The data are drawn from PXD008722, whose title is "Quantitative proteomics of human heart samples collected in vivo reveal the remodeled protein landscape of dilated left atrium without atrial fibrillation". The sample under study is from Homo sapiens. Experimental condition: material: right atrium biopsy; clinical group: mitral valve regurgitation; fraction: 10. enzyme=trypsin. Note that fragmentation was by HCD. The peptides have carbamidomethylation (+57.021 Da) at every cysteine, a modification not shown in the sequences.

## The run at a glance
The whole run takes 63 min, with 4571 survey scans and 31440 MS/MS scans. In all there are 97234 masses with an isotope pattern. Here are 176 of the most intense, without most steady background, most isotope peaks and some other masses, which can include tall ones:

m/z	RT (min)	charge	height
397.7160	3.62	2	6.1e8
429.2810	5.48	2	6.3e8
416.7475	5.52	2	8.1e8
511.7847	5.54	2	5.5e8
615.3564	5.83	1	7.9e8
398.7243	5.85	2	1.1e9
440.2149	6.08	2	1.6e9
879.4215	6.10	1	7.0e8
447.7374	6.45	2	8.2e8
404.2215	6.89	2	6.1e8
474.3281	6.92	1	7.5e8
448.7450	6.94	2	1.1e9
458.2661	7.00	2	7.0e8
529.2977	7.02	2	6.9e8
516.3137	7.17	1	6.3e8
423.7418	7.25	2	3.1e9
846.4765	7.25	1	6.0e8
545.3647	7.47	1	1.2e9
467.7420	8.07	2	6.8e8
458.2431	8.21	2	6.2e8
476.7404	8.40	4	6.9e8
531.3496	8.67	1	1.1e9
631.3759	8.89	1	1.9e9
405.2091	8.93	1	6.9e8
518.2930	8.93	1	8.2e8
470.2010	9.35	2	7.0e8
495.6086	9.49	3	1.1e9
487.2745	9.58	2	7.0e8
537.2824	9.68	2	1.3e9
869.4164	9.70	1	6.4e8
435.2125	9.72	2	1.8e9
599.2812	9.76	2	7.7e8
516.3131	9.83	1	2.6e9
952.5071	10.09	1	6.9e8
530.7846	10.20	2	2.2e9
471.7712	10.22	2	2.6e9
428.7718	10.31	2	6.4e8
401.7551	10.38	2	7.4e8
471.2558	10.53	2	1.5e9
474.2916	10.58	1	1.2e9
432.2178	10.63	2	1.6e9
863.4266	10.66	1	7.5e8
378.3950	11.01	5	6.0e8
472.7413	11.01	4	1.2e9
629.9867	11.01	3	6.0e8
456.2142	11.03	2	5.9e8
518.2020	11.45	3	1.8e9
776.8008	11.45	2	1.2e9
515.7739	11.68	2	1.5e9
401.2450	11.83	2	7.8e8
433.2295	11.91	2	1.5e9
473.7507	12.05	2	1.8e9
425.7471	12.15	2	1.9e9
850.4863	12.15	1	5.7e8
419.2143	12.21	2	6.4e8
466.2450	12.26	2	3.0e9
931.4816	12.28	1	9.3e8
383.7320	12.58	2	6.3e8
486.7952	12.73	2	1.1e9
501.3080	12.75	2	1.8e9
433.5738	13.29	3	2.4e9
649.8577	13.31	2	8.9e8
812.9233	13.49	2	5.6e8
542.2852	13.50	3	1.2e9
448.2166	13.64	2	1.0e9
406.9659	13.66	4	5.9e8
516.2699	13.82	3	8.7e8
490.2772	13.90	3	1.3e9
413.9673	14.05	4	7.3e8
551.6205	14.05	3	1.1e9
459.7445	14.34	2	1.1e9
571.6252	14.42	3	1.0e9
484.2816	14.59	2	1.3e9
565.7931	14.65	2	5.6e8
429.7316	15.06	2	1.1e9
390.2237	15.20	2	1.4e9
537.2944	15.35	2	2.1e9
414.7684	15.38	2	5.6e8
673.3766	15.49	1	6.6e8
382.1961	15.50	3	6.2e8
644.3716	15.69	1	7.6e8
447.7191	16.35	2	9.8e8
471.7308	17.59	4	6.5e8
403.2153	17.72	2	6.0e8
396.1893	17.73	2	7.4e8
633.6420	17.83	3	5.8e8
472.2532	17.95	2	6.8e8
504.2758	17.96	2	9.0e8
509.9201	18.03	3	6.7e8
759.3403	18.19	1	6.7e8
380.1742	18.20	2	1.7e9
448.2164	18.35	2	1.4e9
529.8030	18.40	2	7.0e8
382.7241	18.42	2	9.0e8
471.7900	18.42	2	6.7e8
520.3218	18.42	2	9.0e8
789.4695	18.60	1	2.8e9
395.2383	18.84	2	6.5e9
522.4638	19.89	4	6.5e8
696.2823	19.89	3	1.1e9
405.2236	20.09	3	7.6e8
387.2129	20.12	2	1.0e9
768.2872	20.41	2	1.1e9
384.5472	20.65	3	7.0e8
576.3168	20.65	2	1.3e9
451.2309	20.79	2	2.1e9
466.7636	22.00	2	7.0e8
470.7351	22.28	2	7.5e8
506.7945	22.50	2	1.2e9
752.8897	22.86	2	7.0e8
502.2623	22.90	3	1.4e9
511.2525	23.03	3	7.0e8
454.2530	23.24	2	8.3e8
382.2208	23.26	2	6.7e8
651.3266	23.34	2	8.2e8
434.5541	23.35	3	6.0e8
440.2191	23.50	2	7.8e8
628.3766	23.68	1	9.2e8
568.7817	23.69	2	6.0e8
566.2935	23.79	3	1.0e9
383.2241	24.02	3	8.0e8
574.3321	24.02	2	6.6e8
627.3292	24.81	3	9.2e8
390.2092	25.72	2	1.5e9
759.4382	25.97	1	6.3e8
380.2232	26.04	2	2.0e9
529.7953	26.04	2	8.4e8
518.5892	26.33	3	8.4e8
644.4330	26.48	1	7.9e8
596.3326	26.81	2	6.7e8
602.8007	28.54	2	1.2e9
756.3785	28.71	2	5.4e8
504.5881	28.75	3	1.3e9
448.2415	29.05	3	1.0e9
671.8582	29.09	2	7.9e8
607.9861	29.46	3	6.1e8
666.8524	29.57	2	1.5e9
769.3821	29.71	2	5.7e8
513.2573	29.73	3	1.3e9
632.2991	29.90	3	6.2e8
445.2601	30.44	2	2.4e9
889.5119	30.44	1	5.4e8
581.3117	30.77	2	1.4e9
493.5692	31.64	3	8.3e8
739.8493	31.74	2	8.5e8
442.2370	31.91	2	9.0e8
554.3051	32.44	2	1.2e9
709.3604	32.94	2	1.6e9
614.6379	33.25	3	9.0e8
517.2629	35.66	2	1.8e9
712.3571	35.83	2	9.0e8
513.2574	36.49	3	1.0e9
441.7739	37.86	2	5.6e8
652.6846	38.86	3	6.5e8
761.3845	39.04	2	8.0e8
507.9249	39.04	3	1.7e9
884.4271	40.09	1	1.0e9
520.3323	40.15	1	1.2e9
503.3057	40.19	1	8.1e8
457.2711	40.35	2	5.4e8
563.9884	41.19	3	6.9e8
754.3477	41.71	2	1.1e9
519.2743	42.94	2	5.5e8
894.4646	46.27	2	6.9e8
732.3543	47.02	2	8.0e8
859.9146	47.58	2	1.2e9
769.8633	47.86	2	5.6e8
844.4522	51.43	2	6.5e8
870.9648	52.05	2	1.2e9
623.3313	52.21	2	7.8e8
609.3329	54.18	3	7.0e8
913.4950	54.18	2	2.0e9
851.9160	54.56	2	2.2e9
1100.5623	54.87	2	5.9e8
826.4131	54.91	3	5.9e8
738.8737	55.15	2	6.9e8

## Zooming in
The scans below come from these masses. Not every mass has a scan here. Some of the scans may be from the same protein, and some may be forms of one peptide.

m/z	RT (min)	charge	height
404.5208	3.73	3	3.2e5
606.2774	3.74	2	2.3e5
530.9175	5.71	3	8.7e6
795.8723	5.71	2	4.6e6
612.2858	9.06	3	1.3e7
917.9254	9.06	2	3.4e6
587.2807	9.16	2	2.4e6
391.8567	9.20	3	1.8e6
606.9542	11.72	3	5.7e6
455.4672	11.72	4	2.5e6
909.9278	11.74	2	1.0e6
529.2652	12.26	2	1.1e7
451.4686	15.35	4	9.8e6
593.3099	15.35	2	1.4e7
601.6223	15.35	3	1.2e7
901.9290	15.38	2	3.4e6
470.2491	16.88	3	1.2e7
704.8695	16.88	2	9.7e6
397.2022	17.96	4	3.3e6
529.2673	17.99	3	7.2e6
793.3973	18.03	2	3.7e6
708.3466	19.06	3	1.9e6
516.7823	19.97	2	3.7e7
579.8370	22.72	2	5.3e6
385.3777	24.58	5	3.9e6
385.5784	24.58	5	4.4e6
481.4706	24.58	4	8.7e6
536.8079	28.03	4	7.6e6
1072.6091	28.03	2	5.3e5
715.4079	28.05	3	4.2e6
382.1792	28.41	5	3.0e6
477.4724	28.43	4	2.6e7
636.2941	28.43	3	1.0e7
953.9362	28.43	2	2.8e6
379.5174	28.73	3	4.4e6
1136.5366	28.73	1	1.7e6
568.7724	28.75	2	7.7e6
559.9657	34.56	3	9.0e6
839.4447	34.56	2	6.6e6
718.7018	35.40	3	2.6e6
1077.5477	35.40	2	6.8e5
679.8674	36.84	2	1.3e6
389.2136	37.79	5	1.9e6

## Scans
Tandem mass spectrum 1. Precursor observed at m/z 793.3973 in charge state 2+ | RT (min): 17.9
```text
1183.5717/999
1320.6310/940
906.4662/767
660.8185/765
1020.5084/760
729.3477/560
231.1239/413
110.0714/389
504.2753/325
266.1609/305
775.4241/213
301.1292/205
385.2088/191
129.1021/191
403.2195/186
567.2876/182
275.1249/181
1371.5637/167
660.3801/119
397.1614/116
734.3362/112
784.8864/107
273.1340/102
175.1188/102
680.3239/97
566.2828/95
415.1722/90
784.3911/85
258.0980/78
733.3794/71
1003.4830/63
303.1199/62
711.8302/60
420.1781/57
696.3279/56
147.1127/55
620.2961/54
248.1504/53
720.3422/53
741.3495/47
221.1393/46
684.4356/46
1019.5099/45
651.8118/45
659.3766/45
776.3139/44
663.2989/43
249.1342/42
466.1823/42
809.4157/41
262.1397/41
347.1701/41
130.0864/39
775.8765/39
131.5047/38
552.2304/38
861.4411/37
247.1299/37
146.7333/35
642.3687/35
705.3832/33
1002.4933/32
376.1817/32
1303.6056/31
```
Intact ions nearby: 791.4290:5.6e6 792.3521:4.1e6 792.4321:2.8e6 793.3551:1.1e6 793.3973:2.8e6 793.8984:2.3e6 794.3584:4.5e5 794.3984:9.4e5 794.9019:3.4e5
Peptide call: KHHYNPLESASFR (very high)
Fragment matches:
imm H	110.0714
y1	175.1188
internal-HH-28	247.1299
b2-18	248.1504
b2-17	249.1342
b2	266.1609
internal-HY-28	273.1340
internal-HH	275.1249
internal-HY	301.1292
b3-18	385.2088
b3	403.2195
internal-HYN	415.1722
internal-HHYN	552.2304
b4	566.2828
y5	567.2876
y11-18^2+	651.8118
y11^2+	660.8185
b5-17	663.2989
b5	680.3239
y6	696.3279
y12-18^2+	720.3422
y12^2+	729.3477
precursor-18^2+	784.3911
precursor-17^2+	784.8864
y7	809.4157
y8	906.4662
y9-17	1003.4830
b8	1019.5099
y9	1020.5084
y10	1183.5717
y11-17	1303.6056
y11	1320.6310

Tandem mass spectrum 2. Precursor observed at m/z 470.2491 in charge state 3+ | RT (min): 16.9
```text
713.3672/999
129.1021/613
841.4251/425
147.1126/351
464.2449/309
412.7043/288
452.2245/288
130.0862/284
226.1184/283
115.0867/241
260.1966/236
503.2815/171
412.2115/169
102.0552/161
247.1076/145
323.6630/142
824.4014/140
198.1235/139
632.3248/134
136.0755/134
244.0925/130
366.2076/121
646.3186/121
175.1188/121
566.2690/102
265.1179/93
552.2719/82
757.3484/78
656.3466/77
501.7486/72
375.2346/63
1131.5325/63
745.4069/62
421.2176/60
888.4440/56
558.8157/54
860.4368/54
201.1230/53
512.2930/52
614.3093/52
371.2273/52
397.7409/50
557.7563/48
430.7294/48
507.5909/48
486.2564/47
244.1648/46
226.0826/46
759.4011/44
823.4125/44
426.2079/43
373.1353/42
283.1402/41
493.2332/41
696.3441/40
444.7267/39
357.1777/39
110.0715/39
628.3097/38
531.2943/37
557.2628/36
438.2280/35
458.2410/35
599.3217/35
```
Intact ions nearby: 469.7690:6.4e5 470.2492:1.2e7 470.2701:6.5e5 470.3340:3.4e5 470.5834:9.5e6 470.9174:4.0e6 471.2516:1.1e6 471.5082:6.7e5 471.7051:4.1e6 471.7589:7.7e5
Peptide call: EYKKDLENEIK (very high)
Fragment matches:
a1	102.0552
y1-18	129.1021
y1-17	130.0862
imm Y	136.0755
y1	147.1126
y2	260.1966
a2	265.1179
b5-18^2+	323.6630
internal-LEN	357.1777
y3-18	371.2273
internal-ENE	373.1353
b7-18^2+	444.7267
precursor-18^3+	464.2449
y4-17	486.2564
b8-18^2+	501.7486
y4	503.2815
b4-18	531.2943
y9^2+	558.8157
b9-18^2+	566.2690
y5-18	614.3093
y5	632.3248
b5-18	646.3186
y6	745.4069
b6-18	759.4011
y7	860.4368
b7-18	888.4440
b9-18	1131.5325

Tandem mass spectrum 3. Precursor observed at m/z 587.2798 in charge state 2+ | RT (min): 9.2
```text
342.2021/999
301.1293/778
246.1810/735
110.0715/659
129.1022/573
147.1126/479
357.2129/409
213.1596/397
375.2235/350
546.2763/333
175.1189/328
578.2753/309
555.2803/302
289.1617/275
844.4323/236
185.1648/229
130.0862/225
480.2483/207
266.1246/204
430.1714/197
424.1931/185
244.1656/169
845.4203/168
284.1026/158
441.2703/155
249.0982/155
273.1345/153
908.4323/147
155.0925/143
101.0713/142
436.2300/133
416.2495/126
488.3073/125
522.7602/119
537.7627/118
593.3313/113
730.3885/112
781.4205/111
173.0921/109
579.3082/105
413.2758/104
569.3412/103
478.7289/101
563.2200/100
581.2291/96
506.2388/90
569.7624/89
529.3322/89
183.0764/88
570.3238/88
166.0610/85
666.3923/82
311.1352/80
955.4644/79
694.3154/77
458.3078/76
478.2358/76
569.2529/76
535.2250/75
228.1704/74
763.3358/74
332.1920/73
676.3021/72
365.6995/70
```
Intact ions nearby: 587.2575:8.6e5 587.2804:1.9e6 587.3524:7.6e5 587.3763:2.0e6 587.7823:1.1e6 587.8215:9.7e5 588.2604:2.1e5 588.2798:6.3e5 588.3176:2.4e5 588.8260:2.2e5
Peptide call: EAQN[Deamidated]HISM[Oxidation]VK (high) or EAQ[Deamidated]NHISM[Oxidation]VK (very low)
Too few site-determining ions to place the modification firmly.
Fragment matches, assuming the first:
imm Q	101.0713
imm H	110.0715
y1-18	129.1022
y1-17	130.0862
y1	147.1126
a2	173.0921
b2-18	183.0764
y2-18	228.1704
y2	246.1810
b3-18	311.1352
y6^2+	365.6995
y4-64	416.2495
y8-18^2+	478.2358
y8-17^2+	478.7289
y4	480.2483
y9^2+	522.7602
y5-64	529.3322
precursor-64^2+	555.2803
b5-18	563.2200
precursor-18^2+	578.2753
b5	581.2291
y5	593.3313
y6-64	666.3923
b6-18	676.3021
b6	694.3154
y6	730.3885
b7-18	763.3358
y7-64	781.4205
y7	845.4203
y8-18	955.4644

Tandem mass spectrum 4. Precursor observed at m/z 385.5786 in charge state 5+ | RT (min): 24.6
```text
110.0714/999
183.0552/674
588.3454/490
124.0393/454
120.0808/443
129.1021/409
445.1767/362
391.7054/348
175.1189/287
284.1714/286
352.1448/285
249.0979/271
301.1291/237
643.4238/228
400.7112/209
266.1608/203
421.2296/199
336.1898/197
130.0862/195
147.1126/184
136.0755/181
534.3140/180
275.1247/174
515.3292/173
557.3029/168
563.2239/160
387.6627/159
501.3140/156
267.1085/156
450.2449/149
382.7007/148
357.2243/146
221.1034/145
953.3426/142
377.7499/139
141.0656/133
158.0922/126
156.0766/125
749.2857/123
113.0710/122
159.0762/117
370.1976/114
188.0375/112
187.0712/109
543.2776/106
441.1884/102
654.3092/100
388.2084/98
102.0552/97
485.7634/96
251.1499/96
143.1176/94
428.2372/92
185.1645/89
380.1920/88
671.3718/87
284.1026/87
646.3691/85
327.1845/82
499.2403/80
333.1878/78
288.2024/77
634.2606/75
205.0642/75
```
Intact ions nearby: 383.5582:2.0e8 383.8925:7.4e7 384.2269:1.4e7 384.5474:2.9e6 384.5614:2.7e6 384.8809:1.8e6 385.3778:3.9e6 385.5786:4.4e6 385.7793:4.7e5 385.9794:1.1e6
Peptide call: GM[Oxidation]YHFDADAVEHLHHK as its M+1 isotope (very high)
Fragment matches:
imm E	102.0552
imm H	110.0714
imm F	120.0808
y1-18	129.1021
y1-17	130.0862
imm Y	136.0755
b2-64	141.0656
y1	147.1126
b2	205.0642
y2-18	266.1608
y2	284.1714
y5^2+	336.1898
internal-EHL	380.1920
internal-HLH	388.2084
y6-18^2+	391.7054
y6^2+	400.7112
y3	421.2296
b4-64	441.1884
y7^2+	450.2449
y8^2+	485.7634
y4	534.3140
y9^2+	543.2776
internal-YHFD	563.2239
y5	671.3718
b8	953.3426

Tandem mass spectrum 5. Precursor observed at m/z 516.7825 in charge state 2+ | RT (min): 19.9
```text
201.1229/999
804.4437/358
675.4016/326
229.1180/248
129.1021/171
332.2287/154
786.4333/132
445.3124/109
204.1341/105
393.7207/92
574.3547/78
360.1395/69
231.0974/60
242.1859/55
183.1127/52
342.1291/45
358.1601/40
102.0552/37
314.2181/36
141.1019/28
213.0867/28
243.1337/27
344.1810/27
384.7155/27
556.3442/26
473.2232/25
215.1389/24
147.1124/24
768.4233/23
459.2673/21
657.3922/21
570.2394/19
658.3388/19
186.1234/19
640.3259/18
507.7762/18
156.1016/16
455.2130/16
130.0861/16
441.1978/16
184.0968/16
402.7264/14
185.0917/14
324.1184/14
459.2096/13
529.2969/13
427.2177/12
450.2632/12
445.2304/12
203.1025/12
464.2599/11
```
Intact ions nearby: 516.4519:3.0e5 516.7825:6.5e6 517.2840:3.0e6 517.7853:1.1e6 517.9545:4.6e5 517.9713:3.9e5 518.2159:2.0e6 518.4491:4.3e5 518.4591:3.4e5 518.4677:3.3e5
Peptide call: DLETEIKGK (very high)
Fragment matches:
imm E	102.0552
y1-18	129.1021
y1-17	130.0861
y1	147.1124
y2-18	186.1234
a2	201.1229
internal-ET-28	203.1025
y2	204.1341
internal-ET-18	213.0867
internal-LE-28	215.1389
b2	229.1180
internal-ET	231.0974
internal-IK	242.1859
internal-LE	243.1337
y3-18	314.2181
y3	332.2287
internal-ETE-18	342.1291
internal-LET	344.1810
b3	358.1601
internal-ETE	360.1395
y7-18^2+	393.7207
y7^2+	402.7264
b4-18	441.1978
y4	445.3124
y8-18^2+	450.2632
b4	459.2096
y8^2+	459.2673
internal-LETE	473.2232
precursor-18^2+	507.7762
y5-18	556.3442
b5-18	570.2394
y5	574.3547
y6-18	657.3922
y6	675.4016
y7-18	786.4333
y7	804.4437

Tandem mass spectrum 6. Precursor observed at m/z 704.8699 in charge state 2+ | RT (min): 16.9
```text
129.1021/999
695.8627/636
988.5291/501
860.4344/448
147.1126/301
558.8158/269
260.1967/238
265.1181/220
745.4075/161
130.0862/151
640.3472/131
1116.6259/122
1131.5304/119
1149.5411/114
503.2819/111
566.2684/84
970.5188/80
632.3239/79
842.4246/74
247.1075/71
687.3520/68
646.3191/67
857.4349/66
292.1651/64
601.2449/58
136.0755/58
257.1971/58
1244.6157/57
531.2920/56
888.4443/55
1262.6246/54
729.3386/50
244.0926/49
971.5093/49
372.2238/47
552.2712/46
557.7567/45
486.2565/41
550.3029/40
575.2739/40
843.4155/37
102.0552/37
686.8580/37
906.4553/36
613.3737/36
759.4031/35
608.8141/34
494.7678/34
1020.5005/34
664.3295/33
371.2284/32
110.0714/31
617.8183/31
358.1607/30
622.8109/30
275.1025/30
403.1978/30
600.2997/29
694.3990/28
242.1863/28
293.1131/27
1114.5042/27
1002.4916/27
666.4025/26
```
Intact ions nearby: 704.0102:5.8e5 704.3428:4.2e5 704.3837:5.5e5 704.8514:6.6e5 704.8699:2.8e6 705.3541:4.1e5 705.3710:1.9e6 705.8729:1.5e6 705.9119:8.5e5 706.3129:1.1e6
Same neutral mass as scan 2, at another charge and at about the same time. The peaks in common include that scan's y1, y2, y4, y5, y6, y7 and y9^2+.
Peptide call: EYKKDLENEIK (very high)
Fragment matches:
a1	102.0552
y1-18	129.1021
y1-17	130.0862
imm Y	136.0755
y1	147.1126
y2-18	242.1863
internal-EN	244.0926
internal-KK	257.1971
y2	260.1967
a2	265.1181
b2-18	275.1025
internal-YK	292.1651
b2	293.1131
internal-DLE	358.1607
y3-18	371.2284
internal-KKD	372.2238
b3-18	403.1978
y4-17	486.2565
y8^2+	494.7678
y4	503.2819
b4-18	531.2920
y9-17^2+	550.3029
y9^2+	558.8158
b9-18^2+	566.2684
b9^2+	575.2739
b10-18^2+	622.8109
y5	632.3239
y10^2+	640.3472
b5-18	646.3191
b5	664.3295
precursor-18^2+	695.8627
y6	745.4075
b6-18	759.4031
y7-18	842.4246
y7-17	843.4155
y7	860.4344
b7-18	888.4443
b7	906.4553
y8-18	970.5188
y8-17	971.5093
y8	988.5291
b8-18	1002.4916
b8	1020.5005
y9	1116.6259
b9-18	1131.5304
b9	1149.5411
b10-18	1244.6157
b10	1262.6246

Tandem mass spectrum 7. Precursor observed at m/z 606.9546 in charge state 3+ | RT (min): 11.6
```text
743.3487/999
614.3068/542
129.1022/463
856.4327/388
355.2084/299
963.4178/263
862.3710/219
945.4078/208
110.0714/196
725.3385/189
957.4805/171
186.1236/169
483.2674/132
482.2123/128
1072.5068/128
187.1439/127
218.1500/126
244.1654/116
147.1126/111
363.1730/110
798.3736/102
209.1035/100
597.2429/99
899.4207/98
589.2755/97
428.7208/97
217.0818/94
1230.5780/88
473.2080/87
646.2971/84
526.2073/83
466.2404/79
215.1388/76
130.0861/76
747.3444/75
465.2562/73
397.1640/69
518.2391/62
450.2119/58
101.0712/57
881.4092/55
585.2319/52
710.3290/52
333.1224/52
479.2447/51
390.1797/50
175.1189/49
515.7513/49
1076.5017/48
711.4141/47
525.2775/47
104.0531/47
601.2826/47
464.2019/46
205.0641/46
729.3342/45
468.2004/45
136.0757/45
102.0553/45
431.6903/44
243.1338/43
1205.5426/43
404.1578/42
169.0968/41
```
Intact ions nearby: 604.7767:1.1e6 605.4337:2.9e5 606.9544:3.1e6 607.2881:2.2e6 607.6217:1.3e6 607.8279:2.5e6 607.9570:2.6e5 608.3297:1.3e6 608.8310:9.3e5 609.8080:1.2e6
Peptide call: GKGM[Oxidation]QAGTDTLEMQHAK (very high)
Fragment matches:
imm Q	101.0712
imm E	102.0553
imm M	104.0531
imm H	110.0714
y1-18	129.1022
y1-17	130.0861
y1	147.1126
b2-17	169.0968
b2	186.1236
internal-TL-28	187.1439
internal-GM[Oxidation]	205.0641
internal-HA	209.1035
internal-TL	215.1388
internal-TD	217.0818
y2	218.1500
internal-LE	243.1338
internal-GM[Oxidation]Q	333.1224
y3	355.2084
y6-18^2+	363.1730
b4	390.1797
internal-MQH	397.1640
internal-GM[Oxidation]QA	404.1578
y7^2+	428.7208
b9^2+	431.6903
y4-18	465.2562
y4-17	466.2404
internal-MQHA	468.2004
b10-18^2+	473.2080
y8^2+	479.2447
b10^2+	482.2123
y4	483.2674
b5	518.2391
b6-64	525.2775
internal-EMQH	526.2073
b6	589.2755
precursor-17^3+	601.2826
y5	614.3068
b7	646.2971
y6-18	725.3385
b8-18	729.3342
y6	743.3487
b8	747.3444
b9-64	798.3736
y7	856.4327
b9	862.3710
y16^2+	881.4092
b10-64	899.4207
b10-18	945.4078
y8	957.4805
b10	963.4178
y9	1072.5068
b11	1076.5017
b12	1205.5426
y11	1230.5780

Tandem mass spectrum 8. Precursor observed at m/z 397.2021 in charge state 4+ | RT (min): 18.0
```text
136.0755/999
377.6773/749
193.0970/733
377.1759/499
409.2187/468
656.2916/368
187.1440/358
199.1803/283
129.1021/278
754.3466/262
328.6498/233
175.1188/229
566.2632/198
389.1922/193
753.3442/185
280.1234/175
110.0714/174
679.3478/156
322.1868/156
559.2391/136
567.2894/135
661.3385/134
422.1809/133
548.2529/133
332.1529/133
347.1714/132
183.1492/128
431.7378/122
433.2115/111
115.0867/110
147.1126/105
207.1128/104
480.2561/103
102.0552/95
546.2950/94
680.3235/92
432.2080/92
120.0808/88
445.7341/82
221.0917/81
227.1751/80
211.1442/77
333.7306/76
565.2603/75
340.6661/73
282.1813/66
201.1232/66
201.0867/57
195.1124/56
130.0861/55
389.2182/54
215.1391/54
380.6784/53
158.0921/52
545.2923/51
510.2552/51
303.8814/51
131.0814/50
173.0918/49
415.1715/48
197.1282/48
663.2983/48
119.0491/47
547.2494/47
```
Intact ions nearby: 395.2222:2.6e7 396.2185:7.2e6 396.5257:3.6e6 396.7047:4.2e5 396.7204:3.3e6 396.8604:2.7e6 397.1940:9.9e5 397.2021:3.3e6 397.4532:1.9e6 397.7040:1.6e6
The same neutral mass as scan 1, in a different charge state and at about the same time. The peaks in common include that scan's b5, y1 and y5.
Peptide call: KHHYNPLESASFR (very high)
Fragment matches:
imm E	102.0552
imm H	110.0714
imm F	120.0808
imm Y	136.0755
y1-17	158.0921
y1	175.1188
y2	322.1868
b5-17^2+	332.1529
b5^2+	340.6661
b6-17^2+	380.6784
b6^2+	389.1922
y3	409.2187
internal-HYN	415.1715
b7^2+	445.7341
y4	480.2561
b8^2+	510.2552
y5	567.2894
b5-17	663.2983
b5	680.3235
Probable second peptide in the scan: GYTLPPHCSR (3+, m/z 396.53): b2 221.0917, y3 422.1809, y4 559.2391, y5 656.2916, y6 753.3442

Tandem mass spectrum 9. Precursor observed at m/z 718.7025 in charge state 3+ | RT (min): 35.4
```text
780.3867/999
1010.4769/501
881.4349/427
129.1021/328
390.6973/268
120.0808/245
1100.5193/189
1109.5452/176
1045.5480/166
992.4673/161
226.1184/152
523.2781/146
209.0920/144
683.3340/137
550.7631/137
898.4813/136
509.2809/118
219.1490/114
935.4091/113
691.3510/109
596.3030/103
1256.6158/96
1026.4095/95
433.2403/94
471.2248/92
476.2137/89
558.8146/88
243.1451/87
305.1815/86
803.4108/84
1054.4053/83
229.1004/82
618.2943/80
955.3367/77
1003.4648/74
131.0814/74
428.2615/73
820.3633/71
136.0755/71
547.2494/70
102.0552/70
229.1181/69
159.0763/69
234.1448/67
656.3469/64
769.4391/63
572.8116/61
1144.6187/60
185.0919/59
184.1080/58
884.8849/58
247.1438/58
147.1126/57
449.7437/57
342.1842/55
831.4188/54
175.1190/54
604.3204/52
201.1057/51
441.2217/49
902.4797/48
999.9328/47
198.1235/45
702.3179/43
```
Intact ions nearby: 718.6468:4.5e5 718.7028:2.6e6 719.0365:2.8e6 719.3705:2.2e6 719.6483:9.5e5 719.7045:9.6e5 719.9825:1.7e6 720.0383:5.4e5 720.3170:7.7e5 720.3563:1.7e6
Peptide call: NKGKPMLEFVETPSYQASK (very high)
Fragment matches:
imm E	102.0552
imm F	120.0808
y1-18	129.1021
internal-AS-28	131.0814
imm Y	136.0755
y1	147.1126
internal-AS	159.0763
internal-PS	185.0919
internal-PM-28	201.1057
internal-FV-28	219.1490
b2-17	226.1184
internal-PM	229.1004
internal-VE	229.1181
y2	234.1448
b2	243.1451
internal-FV	247.1438
y3	305.1815
internal-PML	342.1842
y7^2+	390.6973
b4	428.2615
y4	433.2403
y8^2+	441.2217
b8^2+	449.7437
internal-PMLE	471.2248
internal-PSYQ	476.2137
b9^2+	523.2781
internal-PSYQA	547.2494
b10^2+	572.8116
y5	596.3030
internal-PMLEF	618.2943
y6	683.3340
b7	769.4391
y7	780.3867
y8	881.4349
b8	898.4813
y9-18	992.4673
y9	1010.4769
b9	1045.5480
y10	1109.5452
b10	1144.6187
y11	1256.6158

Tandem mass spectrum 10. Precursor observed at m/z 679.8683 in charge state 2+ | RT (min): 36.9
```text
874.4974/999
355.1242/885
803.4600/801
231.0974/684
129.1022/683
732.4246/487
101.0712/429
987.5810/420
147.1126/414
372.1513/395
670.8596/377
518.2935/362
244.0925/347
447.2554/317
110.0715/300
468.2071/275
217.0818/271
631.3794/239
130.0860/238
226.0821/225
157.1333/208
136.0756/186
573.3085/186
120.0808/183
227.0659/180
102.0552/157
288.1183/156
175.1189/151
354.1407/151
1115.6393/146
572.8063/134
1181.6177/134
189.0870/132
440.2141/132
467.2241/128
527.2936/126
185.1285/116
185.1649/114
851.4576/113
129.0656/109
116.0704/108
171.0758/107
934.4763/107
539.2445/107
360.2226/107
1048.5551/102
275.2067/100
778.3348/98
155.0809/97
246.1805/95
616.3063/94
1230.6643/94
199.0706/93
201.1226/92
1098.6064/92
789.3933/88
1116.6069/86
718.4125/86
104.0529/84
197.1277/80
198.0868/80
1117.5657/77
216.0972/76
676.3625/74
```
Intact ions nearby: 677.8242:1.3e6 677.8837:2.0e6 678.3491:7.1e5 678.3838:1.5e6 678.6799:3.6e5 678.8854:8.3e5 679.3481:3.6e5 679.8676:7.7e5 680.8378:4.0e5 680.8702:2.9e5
Peptide call: QN[Deamidated]QLAATLASNVK (very high)
Fragment matches:
a1	101.0712
y1-18	129.1022
y1-17	130.0860
y1	147.1126
internal-LA-28	157.1333
internal-LA	185.1285
a2	216.0972
b2-18	226.0821
b2-17	227.0659
b2	244.0925
y2	246.1805
b3-18	354.1407
b3-17	355.1242
y3	360.2226
b3	372.1513
y4	447.2554
b4-18	467.2241
b4-17	468.2071
y5	518.2935
b5-17	539.2445
y6	631.3794
precursor-18^2+	670.8596
y7	732.4246
y8	803.4600
y9	874.4974
y10	987.5810
y11-17	1098.6064
y11	1115.6393
y12	1230.6643

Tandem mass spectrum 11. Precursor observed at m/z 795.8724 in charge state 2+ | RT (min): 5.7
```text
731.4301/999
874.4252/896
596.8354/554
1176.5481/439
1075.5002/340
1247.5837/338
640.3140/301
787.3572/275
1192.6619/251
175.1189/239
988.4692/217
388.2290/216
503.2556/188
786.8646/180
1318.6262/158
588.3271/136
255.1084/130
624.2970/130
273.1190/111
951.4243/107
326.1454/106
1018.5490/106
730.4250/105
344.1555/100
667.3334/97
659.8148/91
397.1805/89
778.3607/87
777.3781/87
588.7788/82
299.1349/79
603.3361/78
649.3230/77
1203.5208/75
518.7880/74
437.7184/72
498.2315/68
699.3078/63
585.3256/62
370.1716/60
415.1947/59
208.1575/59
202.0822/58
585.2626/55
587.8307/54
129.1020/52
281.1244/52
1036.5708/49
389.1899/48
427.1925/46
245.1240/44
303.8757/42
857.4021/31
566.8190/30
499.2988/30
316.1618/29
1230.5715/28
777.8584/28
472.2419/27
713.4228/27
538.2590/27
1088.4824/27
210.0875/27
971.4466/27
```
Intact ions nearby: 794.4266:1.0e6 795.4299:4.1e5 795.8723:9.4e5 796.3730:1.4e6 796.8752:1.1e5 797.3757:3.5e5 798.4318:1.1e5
Peptide call: GGSAAATSNPHHDNVR (very high)
Fragment matches:
y1	175.1189
b3	202.0822
a4	245.1240
b4-18	255.1084
b4	273.1190
internal-SNP-18	281.1244
internal-SNP	299.1349
a5	316.1618
b5-18	326.1454
b5	344.1555
y3	388.2290
b6-18	397.1805
b6	415.1947
b7-18	498.2315
y4	503.2556
y9^2+	538.2590
b8-18	585.2626
y10^2+	588.7788
y11^2+	624.2970
y5	640.3140
y12^2+	659.8148
b9-18	699.3078
y6	777.3781
precursor-18^2+	786.8646
precursor-17^2+	787.3572
y7-17	857.4021
y7	874.4252
b11	951.4243
y8-17	971.4466
y8	988.4692
y9	1075.5002
b12	1088.4824
y10	1176.5481
b13	1203.5208
y11-17	1230.5715
y11	1247.5837
y12	1318.6262

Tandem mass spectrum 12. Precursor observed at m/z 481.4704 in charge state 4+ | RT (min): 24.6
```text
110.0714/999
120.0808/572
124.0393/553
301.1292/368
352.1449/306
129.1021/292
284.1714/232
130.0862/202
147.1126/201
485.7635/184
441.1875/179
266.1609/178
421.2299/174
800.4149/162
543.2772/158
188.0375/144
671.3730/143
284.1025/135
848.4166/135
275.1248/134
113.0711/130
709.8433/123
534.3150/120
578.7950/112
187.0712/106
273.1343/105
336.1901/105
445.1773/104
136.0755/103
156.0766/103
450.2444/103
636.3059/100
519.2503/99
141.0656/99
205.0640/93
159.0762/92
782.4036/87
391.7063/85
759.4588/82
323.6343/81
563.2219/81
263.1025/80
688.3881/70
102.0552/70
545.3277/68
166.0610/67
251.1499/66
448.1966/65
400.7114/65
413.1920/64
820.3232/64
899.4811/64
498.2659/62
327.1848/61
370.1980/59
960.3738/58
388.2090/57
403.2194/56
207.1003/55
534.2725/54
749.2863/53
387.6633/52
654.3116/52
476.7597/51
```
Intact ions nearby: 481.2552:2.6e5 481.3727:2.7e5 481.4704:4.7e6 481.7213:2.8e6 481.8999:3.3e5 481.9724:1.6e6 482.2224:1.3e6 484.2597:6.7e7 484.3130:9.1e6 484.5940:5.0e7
Peptide call: GM[Oxidation]YHFDADAVEHLHHK (very high)
Fragment matches:
imm E	102.0552
imm H	110.0714
imm F	120.0808
y1-18	129.1021
y1-17	130.0862
imm Y	136.0755
b2-64	141.0656
y1	147.1126
internal-DA-28	159.0762
internal-DA	187.0712
b2	205.0640
internal-HL	251.1499
internal-FD	263.1025
y2-18	266.1609
internal-YH-28	273.1343
internal-HH	275.1248
y2	284.1714
internal-YH	301.1292
y5^2+	336.1901
internal-HLH	388.2090
y6-18^2+	391.7063
y6^2+	400.7114
y3-18	403.2194
y3	421.2299
b4-64	441.1875
internal-YHF	448.1966
y7^2+	450.2444
y8-18^2+	476.7597
y8^2+	485.7635
y13^3+	519.2503
y9-18^2+	534.2725
y4	534.3150
y9^2+	543.2772
internal-YHFD	563.2219
y10^2+	578.7950
y11^2+	636.3059
y5	671.3730
y12^2+	709.8433
y6-18	782.4036
y6	800.4149
y7	899.4811

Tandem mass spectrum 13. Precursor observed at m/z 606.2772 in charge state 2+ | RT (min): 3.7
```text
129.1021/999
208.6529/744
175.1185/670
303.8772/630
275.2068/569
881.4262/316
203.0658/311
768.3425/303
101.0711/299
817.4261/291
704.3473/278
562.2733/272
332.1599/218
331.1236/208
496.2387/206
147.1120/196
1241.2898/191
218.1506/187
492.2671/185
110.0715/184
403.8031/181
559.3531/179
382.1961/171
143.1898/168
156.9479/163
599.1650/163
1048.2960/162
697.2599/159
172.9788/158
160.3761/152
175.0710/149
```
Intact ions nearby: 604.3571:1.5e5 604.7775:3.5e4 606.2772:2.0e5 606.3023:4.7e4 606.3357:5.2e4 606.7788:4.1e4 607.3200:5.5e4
Peptide call: SDQLEM[Oxidation]HHAK (very high)
Fragment matches:
imm Q	101.0711
imm H	110.0715
y1-18	129.1021
y1	147.1120
a2	175.0710
b2	203.0658
y2	218.1506
b3	331.1236
y4	492.2671
y8-18^2+	496.2387
y6-64	704.3473
y6	768.3425
y7-64	817.4261
y7	881.4262

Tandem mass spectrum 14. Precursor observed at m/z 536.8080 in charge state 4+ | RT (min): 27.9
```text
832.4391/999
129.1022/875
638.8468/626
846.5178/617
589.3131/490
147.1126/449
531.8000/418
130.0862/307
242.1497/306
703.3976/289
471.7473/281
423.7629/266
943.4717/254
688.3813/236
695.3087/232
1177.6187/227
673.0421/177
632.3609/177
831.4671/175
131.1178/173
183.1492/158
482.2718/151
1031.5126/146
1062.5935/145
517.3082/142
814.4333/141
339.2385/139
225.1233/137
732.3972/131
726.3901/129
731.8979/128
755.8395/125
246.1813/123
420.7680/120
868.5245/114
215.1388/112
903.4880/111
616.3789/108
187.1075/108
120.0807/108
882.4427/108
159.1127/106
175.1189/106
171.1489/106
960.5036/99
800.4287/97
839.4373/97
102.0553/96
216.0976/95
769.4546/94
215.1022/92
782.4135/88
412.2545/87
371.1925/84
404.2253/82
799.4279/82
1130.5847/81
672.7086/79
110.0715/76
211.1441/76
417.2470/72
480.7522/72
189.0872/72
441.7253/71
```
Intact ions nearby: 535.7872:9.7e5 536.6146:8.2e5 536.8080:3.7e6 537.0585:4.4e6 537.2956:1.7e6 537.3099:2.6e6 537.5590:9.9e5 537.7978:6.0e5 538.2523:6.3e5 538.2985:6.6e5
Peptide call: KPLKNTSVVDSEPVRFTVK (very high)
Fragment matches:
imm E	102.0553
imm F	120.0807
y1-18	129.1022
y1-17	130.0862
y1	147.1126
y2	246.1813
b3	339.2385
y7^2+	423.7629
internal-EPVR	482.2718
y9^2+	531.8000
y10^2+	589.3131
y11^2+	638.8468
y18^3+	672.7086
y18^3+ isotope	673.0421
y12^2+	688.3813
y13^2+	731.8979
y13^2+ isotope	732.3972
b7	769.4546
y14^2+	782.4135
y15^2+	839.4373
y7	846.5178
b8	868.5245
y16^2+	903.4880
y9	1062.5935
y10	1177.6187
Probable second peptide in the scan: IQEAGTEVVK (2+, m/z 537.30): b2 242.1497, b3 371.1925, y6 632.3609, y7 703.3976, y8 832.4391, y9 960.5036

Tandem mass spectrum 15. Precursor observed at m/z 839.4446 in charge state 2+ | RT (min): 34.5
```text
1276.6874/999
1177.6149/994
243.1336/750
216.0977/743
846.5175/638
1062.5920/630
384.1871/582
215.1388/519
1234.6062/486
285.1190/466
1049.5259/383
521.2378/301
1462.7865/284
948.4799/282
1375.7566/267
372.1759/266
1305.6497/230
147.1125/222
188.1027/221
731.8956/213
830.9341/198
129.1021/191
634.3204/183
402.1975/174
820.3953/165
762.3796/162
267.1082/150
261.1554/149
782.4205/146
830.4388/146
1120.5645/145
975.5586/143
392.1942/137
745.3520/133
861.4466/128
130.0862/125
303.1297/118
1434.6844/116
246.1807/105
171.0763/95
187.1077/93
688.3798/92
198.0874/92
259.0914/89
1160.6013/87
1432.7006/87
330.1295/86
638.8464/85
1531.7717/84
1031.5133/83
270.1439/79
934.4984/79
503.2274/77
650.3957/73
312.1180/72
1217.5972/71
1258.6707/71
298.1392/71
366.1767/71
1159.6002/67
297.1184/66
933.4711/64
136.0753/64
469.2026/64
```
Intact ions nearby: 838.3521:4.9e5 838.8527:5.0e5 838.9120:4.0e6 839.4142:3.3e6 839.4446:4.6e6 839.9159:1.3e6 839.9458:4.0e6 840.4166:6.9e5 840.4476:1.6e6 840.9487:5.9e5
Relative to scan 14, the neutral mass is about 466.33 Da lighter. Shared peaks include scan 14's y2, y7, y9, y10, y11^2+, y12^2+, y13^2+ and y14^2+. Shifted by that mass: scan 14's b7 to 303.1297 (b3 here), b8 to 402.1975 (b4 here).
Peptide call: NTSVVDSEPVRFTVK (very high)
Fragment matches:
y1-18	129.1021
y1-17	130.0862
y1	147.1125
internal-SV	187.1077
a2	188.1027
b2-18	198.0874
b2	216.0977
y2	246.1807
b3-18	285.1190
b3	303.1297
b4-18	384.1871
b4	402.1975
y11^2+	638.8464
y5	650.3957
y12^2+	688.3798
y13^2+	731.8956
y14^2+	782.4205
precursor-18^2+	830.4388
precursor-17^2+	830.9341
y7	846.5175
y8	975.5586
y9	1062.5920
y10-18	1159.6002
y10-17	1160.6013
y10	1177.6149
y11-18	1258.6707
y11	1276.6874
y12	1375.7566
b13	1432.7006
y13	1462.7865
b14	1531.7717
Probable second peptide in the scan: LEEAGGATSVQIEMNK (2+, m/z 838.91): b2 243.1336, y2 261.1554, b3 372.1759, y3 392.1942, y4 521.2378, y5 634.3204, y6 762.3796, y7 861.4466, y8 948.4799, y9 1049.5259, y10 1120.5645, y12 1234.6062, y13 1305.6497, y14 1434.6844

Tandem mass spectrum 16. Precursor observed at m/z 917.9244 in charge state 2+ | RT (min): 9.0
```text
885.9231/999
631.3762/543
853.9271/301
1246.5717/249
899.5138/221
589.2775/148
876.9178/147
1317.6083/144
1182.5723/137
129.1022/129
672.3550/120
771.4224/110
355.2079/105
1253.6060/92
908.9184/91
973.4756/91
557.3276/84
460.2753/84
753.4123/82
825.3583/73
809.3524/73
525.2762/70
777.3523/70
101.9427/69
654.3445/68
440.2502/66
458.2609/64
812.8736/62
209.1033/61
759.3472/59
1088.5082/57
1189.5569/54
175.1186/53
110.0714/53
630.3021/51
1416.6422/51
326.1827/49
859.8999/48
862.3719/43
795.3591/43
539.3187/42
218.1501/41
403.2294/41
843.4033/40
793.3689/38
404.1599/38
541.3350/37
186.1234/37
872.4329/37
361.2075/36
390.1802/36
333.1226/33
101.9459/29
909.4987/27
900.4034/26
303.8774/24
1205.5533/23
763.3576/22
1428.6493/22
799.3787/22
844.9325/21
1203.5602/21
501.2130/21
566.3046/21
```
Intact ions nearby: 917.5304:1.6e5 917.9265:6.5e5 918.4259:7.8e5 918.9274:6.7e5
Relative to scan 7, this peptide measures about 15.99 Da heavier. Shared peaks include scan 7's b2, b4, b6, b9, b12, y2 and y3. Moved by the same mass: that scan's y5 to 630.3021, y6 to 759.3472, y7 to 872.4329, y8 to 973.4756, y9 to 1088.5082.
Peptide call: GKGM[Oxidation]QAGTDTLEM[Oxidation]QHAK (very high)
Fragment matches:
imm H	110.0714
y1-18	129.1022
b2	186.1234
y2	218.1501
b4-64	326.1827
internal-GM[Oxidation]Q	333.1226
y3	355.2079
b4	390.1802
internal-GM[Oxidation]QA	404.1599
b5-17	501.2130
b6-64	525.2762
y5-64	566.3046
b6	589.2775
y5	630.3021
y6	759.3472
y15-64^2+	793.3689
b15^2+	809.3524
y15^2+	825.3583
b9	862.3719
y7	872.4329
precursor-64^2+	885.9231
precursor-18^2+	908.9184
y8	973.4756
y9	1088.5082
y11-64	1182.5723
y10	1189.5569
b12	1205.5533
y11	1246.5717
y12-64	1253.6060
y12	1317.6083
b14-64	1416.6422
y13-17	1428.6493

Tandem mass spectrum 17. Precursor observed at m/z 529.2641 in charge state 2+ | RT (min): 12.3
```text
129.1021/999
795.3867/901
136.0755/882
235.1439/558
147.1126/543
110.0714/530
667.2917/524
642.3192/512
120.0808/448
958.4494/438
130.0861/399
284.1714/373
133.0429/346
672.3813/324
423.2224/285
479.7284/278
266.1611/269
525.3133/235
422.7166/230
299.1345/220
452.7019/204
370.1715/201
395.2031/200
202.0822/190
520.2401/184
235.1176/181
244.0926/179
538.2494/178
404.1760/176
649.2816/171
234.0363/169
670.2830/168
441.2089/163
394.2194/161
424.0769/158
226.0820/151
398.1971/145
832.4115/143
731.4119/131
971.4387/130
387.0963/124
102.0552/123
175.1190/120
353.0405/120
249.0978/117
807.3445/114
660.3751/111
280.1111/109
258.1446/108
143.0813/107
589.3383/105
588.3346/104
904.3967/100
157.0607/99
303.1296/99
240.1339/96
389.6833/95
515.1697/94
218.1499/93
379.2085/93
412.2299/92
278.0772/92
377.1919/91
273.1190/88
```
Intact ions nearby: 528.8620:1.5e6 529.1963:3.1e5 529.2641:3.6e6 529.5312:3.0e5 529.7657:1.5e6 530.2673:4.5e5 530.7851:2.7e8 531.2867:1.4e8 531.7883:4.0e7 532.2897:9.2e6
Peptide call: VYKEDFEK (very high)
Fragment matches:
imm E	102.0552
imm F	120.0808
y1-18	129.1021
y1-17	130.0861
imm Y	136.0755
y1	147.1126
a2	235.1439
y2-18	258.1446
y6-17^2+	389.6833
y6^2+	398.1971
y3	423.2224
y7^2+	479.7284
y4-18	520.2401
y4	538.2494
y5-18	649.2816
y5	667.2917
y6	795.3867
y7	958.4494

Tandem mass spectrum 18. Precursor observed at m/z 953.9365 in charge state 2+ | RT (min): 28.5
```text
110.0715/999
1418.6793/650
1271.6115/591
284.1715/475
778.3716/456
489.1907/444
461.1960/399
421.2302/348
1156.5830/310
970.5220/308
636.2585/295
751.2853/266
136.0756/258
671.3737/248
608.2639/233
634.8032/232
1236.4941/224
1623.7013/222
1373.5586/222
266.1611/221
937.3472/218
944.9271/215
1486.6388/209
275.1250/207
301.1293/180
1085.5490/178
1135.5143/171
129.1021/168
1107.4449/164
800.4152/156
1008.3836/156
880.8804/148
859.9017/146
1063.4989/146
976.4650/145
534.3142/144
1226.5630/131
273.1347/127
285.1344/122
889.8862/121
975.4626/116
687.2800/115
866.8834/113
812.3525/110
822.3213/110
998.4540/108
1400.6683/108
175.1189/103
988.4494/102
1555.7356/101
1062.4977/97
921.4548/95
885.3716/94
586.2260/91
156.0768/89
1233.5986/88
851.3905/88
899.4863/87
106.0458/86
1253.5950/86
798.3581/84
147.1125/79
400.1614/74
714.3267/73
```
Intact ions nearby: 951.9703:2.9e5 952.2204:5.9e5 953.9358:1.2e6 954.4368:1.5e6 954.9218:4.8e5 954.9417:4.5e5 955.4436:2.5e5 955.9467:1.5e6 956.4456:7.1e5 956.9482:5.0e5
Compared with scan 12, the neutral mass is about 15.99 Da lighter. Shared peaks include scan 12's y1, y2, y3, y4, y5, y6 and y7.
Peptide call: GMYHFDADAVEHLHHK (very high)
Fragment matches:
imm H	110.0715
y1-18	129.1021
imm Y	136.0756
y1	147.1125
y2-18	266.1611
internal-YH-28	273.1347
internal-HH	275.1250
y2	284.1715
internal-HF	285.1344
internal-YH	301.1293
internal-HFD	400.1614
y3	421.2302
a4	461.1960
b4	489.1907
y4	534.3142
a5	608.2639
b5	636.2585
y5	671.3737
b12^2+	687.2800
b6	751.2853
y13^2+	778.3716
y6	800.4152
b14^2+	812.3525
b7	822.3213
y14-17^2+	851.3905
y14^2+	859.9017
b15^2+	880.8804
y7	899.4863
b8	937.3472
precursor-18^2+	944.9271
y8	970.5220
b9	1008.3836
y9	1085.5490
b10	1107.4449
y10	1156.5830
b11	1236.4941
y11-18	1253.5950
y11	1271.6115
b12	1373.5586
y12-18	1400.6683
y12	1418.6793
b13	1486.6388
y13	1555.7356
b14	1623.7013

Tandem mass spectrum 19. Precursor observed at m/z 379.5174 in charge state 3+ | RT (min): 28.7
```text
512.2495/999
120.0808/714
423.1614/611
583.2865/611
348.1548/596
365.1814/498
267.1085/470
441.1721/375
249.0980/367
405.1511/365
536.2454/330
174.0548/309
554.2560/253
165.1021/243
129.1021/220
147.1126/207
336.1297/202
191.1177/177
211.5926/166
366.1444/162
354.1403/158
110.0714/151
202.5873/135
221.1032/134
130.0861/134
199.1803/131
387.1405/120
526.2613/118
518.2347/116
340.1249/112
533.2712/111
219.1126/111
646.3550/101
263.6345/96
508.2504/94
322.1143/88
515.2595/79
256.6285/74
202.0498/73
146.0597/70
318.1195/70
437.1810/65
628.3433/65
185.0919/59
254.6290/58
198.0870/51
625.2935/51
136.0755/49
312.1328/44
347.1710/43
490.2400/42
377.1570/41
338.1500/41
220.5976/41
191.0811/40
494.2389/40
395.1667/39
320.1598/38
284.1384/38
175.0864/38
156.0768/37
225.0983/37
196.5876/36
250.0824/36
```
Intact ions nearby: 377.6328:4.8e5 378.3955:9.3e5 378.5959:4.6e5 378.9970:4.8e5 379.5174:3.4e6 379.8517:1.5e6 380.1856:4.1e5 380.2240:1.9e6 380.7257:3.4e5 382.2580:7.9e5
Peptide call: EHSSLAFW[Dioxidation]K (high)
Fragment matches:
imm H	110.0714
imm F	120.0808
y1-18	129.1021
y1-17	130.0861
y1	147.1126
internal-AF-28	191.1177
internal-AF	219.1126
internal-HS	225.0983
b2-18	249.0980
y3^2+	256.6285
b2	267.1085
b3-18	336.1297
internal-FW[Dioxidation]-28	338.1500
y2-18	347.1710
y2-17	348.1548
b3	354.1403
y2	365.1814
internal-FW[Dioxidation]	366.1444
b4-18	423.1614
internal-AFW[Dioxidation]	437.1810
b4	441.1721
y3-18	494.2389
y3	512.2495
a5	526.2613
b5-18	536.2454
b5	554.2560
y4	583.2865
b6	625.2935

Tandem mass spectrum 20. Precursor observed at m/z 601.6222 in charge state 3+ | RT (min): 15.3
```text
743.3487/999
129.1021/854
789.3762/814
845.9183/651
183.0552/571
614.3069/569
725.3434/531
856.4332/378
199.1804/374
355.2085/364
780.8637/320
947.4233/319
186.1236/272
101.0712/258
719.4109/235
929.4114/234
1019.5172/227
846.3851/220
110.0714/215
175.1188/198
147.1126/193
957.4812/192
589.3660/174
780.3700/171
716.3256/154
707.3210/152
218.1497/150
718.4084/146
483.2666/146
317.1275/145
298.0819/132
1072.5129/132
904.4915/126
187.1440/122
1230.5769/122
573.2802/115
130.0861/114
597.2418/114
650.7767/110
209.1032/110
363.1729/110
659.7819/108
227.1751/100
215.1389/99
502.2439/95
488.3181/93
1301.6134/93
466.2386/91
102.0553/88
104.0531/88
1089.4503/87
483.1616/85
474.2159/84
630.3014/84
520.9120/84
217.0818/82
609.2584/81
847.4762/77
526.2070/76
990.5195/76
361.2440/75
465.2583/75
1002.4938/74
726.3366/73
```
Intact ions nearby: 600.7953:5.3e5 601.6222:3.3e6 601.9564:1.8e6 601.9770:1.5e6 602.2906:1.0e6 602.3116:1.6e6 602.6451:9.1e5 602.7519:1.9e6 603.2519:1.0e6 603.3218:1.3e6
Relative to scan 7, this peptide measures about 16.00 Da lighter. Shared peaks include scan 7's y3, y4, y5, y6, y7, y8, y9 and y11. Shifted by that mass, divided by the ion's charge: that scan's b5 to 502.2439, b6 to 573.2802, b7 to 630.3014, b10 to 947.4233, b10^2+ to 474.2159.
Peptide call: GKGMQAGTDTLEMQHAK (very high)
Fragment matches:
imm Q	101.0712
imm E	102.0553
imm M	104.0531
imm H	110.0714
y1-18	129.1021
y1-17	130.0861
y1	147.1126
b2	186.1236
internal-TL-28	187.1440
internal-HA	209.1032
internal-TL	215.1389
internal-TD	217.0818
y2	218.1497
internal-GMQ	317.1275
y3	355.2085
y6-18^2+	363.1729
y4-18	465.2583
y4-17	466.2386
b10^2+	474.2159
y4	483.2666
b5	502.2439
y14^3+	520.9120
internal-EMQH	526.2070
b6	573.2802
y5	614.3069
b7	630.3014
y6-18	725.3434
y6	743.3487
y14^2+	780.8637
y7	856.4332
b10-18	929.4114
b10	947.4233
y8	957.4812
y9	1072.5129
y11	1230.5769
y12	1301.6134

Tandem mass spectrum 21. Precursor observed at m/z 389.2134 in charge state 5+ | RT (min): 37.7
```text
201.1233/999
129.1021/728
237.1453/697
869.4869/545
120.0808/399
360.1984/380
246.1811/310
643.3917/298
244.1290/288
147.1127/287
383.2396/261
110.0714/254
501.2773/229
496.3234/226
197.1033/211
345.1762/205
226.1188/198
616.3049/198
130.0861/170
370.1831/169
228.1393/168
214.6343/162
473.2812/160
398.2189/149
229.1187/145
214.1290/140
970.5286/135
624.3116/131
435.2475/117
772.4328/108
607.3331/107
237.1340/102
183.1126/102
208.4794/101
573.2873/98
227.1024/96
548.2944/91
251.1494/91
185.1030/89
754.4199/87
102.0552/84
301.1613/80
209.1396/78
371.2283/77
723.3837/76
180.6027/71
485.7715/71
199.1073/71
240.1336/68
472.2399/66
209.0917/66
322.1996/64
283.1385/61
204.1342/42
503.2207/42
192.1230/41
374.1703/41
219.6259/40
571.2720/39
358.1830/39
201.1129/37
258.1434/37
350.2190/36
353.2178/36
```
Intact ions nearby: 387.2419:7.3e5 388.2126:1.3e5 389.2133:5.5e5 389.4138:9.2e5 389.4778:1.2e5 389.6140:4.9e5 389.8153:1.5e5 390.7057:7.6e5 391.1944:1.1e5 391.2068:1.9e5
Peptide call: GRSSLDLDKTPEFLHVK (very high)
Fragment matches:
imm E	102.0552
imm H	110.0714
imm F	120.0808
y1-18	129.1021
y1-17	130.0861
y1	147.1127
internal-SL-18	183.1126
y3^2+	192.1230
b2-17	197.1033
internal-TP	199.1073
internal-SL	201.1233
internal-PE-18	209.0917
internal-HV-28	209.1396
b2	214.1290
internal-PE	227.1024
internal-LD	229.1187
internal-HV	237.1340
internal-DK	244.1290
y2	246.1811
internal-LH	251.1494
b3	301.1613
y5^2+	322.1996
internal-DKT	345.1762
internal-LHV	350.2190
b4-18	370.1831
internal-PEF	374.1703
y3	383.2396
internal-FLH	398.2189
y7^2+	435.2475
internal-DLDK	472.2399
a5	473.2812
y8^2+	485.7715
y4	496.3234
b5	501.2773
y10^2+	607.3331
b6	616.3049
internal-PEFLH	624.3116
y5	643.3917
internal-PEFLHV	723.3837
y6-18	754.4199
y6	772.4328
y7	869.4869
y8	970.5286

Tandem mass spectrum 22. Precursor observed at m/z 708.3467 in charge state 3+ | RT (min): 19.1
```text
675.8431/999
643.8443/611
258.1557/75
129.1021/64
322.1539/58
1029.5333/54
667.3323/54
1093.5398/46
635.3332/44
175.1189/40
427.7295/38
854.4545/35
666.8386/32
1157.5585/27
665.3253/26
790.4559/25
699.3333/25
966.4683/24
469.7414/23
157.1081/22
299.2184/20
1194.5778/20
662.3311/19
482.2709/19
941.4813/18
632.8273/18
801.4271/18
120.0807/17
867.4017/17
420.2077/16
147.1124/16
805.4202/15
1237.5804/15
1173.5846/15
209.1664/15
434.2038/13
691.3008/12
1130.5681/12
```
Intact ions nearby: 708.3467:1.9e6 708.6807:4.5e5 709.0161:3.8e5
Peptide call: SKDKCTFVTDSPM[Oxidation]LNHVK (high)
Fragment matches:
imm F	120.0807
y1-18	129.1021
y1	147.1124
y7^2+	427.7295
b7^2+	434.2038
y7-64	790.4559
y7	854.4545
b7	867.4017
y8	941.4813
b8	966.4683
y10	1157.5585

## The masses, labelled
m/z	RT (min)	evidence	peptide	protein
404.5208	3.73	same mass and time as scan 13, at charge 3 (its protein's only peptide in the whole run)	SDQLEM[Oxidation]HHAK	CCDC186 (rests on one peptide)
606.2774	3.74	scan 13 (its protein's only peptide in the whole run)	SDQLEM[Oxidation]HHAK	CCDC186 (rests on one peptide)
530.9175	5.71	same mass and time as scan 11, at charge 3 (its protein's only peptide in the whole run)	GGSAAATSNPHHDNVR	MFF (rests on one peptide)
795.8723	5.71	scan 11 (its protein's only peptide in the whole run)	GGSAAATSNPHHDNVR	MFF (rests on one peptide)
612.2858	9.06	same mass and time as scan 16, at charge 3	GKGM[Oxidation]QAGTDTLEM[Oxidation]QHAK	NEBL
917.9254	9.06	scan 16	GKGM[Oxidation]QAGTDTLEM[Oxidation]QHAK	NEBL
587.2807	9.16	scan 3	EAQN[Deamidated]HISM[Oxidation]VK (site uncertain)	NEBL
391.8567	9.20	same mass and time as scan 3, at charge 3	EAQN[Deamidated]HISM[Oxidation]VK (site uncertain)	NEBL
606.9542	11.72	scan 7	GKGM[Oxidation]QAGTDTLEMQHAK	NEBL
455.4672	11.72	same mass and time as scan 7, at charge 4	GKGM[Oxidation]QAGTDTLEMQHAK	NEBL
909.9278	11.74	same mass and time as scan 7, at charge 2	GKGM[Oxidation]QAGTDTLEMQHAK	NEBL
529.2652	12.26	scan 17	VYKEDFEK	NEBL
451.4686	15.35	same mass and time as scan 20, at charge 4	GKGMQAGTDTLEMQHAK	NEBL
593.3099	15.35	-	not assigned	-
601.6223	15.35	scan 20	GKGMQAGTDTLEMQHAK	NEBL
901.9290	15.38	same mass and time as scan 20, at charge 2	GKGMQAGTDTLEMQHAK	NEBL
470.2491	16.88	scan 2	EYKKDLENEIK	NEBL
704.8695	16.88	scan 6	EYKKDLENEIK	NEBL
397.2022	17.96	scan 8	KHHYNPLESASFR	NEBL
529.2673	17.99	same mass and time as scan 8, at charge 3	KHHYNPLESASFR	NEBL
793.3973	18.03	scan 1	KHHYNPLESASFR	NEBL
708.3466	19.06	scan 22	SKDKCTFVTDSPM[Oxidation]LNHVK	NEBL
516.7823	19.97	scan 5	DLETEIKGK	NEBL
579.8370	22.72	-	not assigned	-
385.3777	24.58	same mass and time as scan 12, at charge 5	GM[Oxidation]YHFDADAVEHLHHK	NEBL
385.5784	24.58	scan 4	GM[Oxidation]YHFDADAVEHLHHK as its M+1 isotope	NEBL
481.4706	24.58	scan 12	GM[Oxidation]YHFDADAVEHLHHK	NEBL
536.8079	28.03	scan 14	KPLKNTSVVDSEPVRFTVK	NEXN
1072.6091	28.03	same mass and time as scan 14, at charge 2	KPLKNTSVVDSEPVRFTVK	NEXN
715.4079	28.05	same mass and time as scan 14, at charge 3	KPLKNTSVVDSEPVRFTVK	NEXN
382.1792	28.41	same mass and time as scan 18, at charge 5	GMYHFDADAVEHLHHK	NEBL
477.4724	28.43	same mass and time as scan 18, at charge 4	GMYHFDADAVEHLHHK	NEBL
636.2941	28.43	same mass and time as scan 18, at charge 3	GMYHFDADAVEHLHHK	NEBL
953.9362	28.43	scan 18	GMYHFDADAVEHLHHK	NEBL
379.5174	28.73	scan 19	EHSSLAFW[Dioxidation]K	APOH
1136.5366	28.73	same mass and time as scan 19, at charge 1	EHSSLAFW[Dioxidation]K	APOH
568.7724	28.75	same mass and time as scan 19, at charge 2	EHSSLAFW[Dioxidation]K	APOH
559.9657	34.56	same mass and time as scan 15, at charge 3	NTSVVDSEPVRFTVK	NEXN
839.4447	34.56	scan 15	NTSVVDSEPVRFTVK	NEXN
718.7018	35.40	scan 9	NKGKPMLEFVETPSYQASK	NEBL
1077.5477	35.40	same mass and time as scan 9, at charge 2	NKGKPMLEFVETPSYQASK	NEBL
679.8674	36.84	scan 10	QN[Deamidated]QLAATLASNVK	NEBL
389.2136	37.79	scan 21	GRSSLDLDKTPEFLHVK	NEBL

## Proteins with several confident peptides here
- Scans 1, 2, 3, 4, 5, 6, 7, 8, 9, 10, 12, 16, 17, 18, 20, 21 and 22: 11 peptides of Nebulette (NEBL, O76041). These scans cover residues 61-78, 243-268, 313-328, 346-364, 374-381, 385-401, 411-421, 459-475, 489-497 and 775-784 of its 1014 residues.
- Scans 14 and 15: 2 peptides of Nexilin (NEXN, Q0ZGT2). These scans cover residues 586-604 of its 675 residues.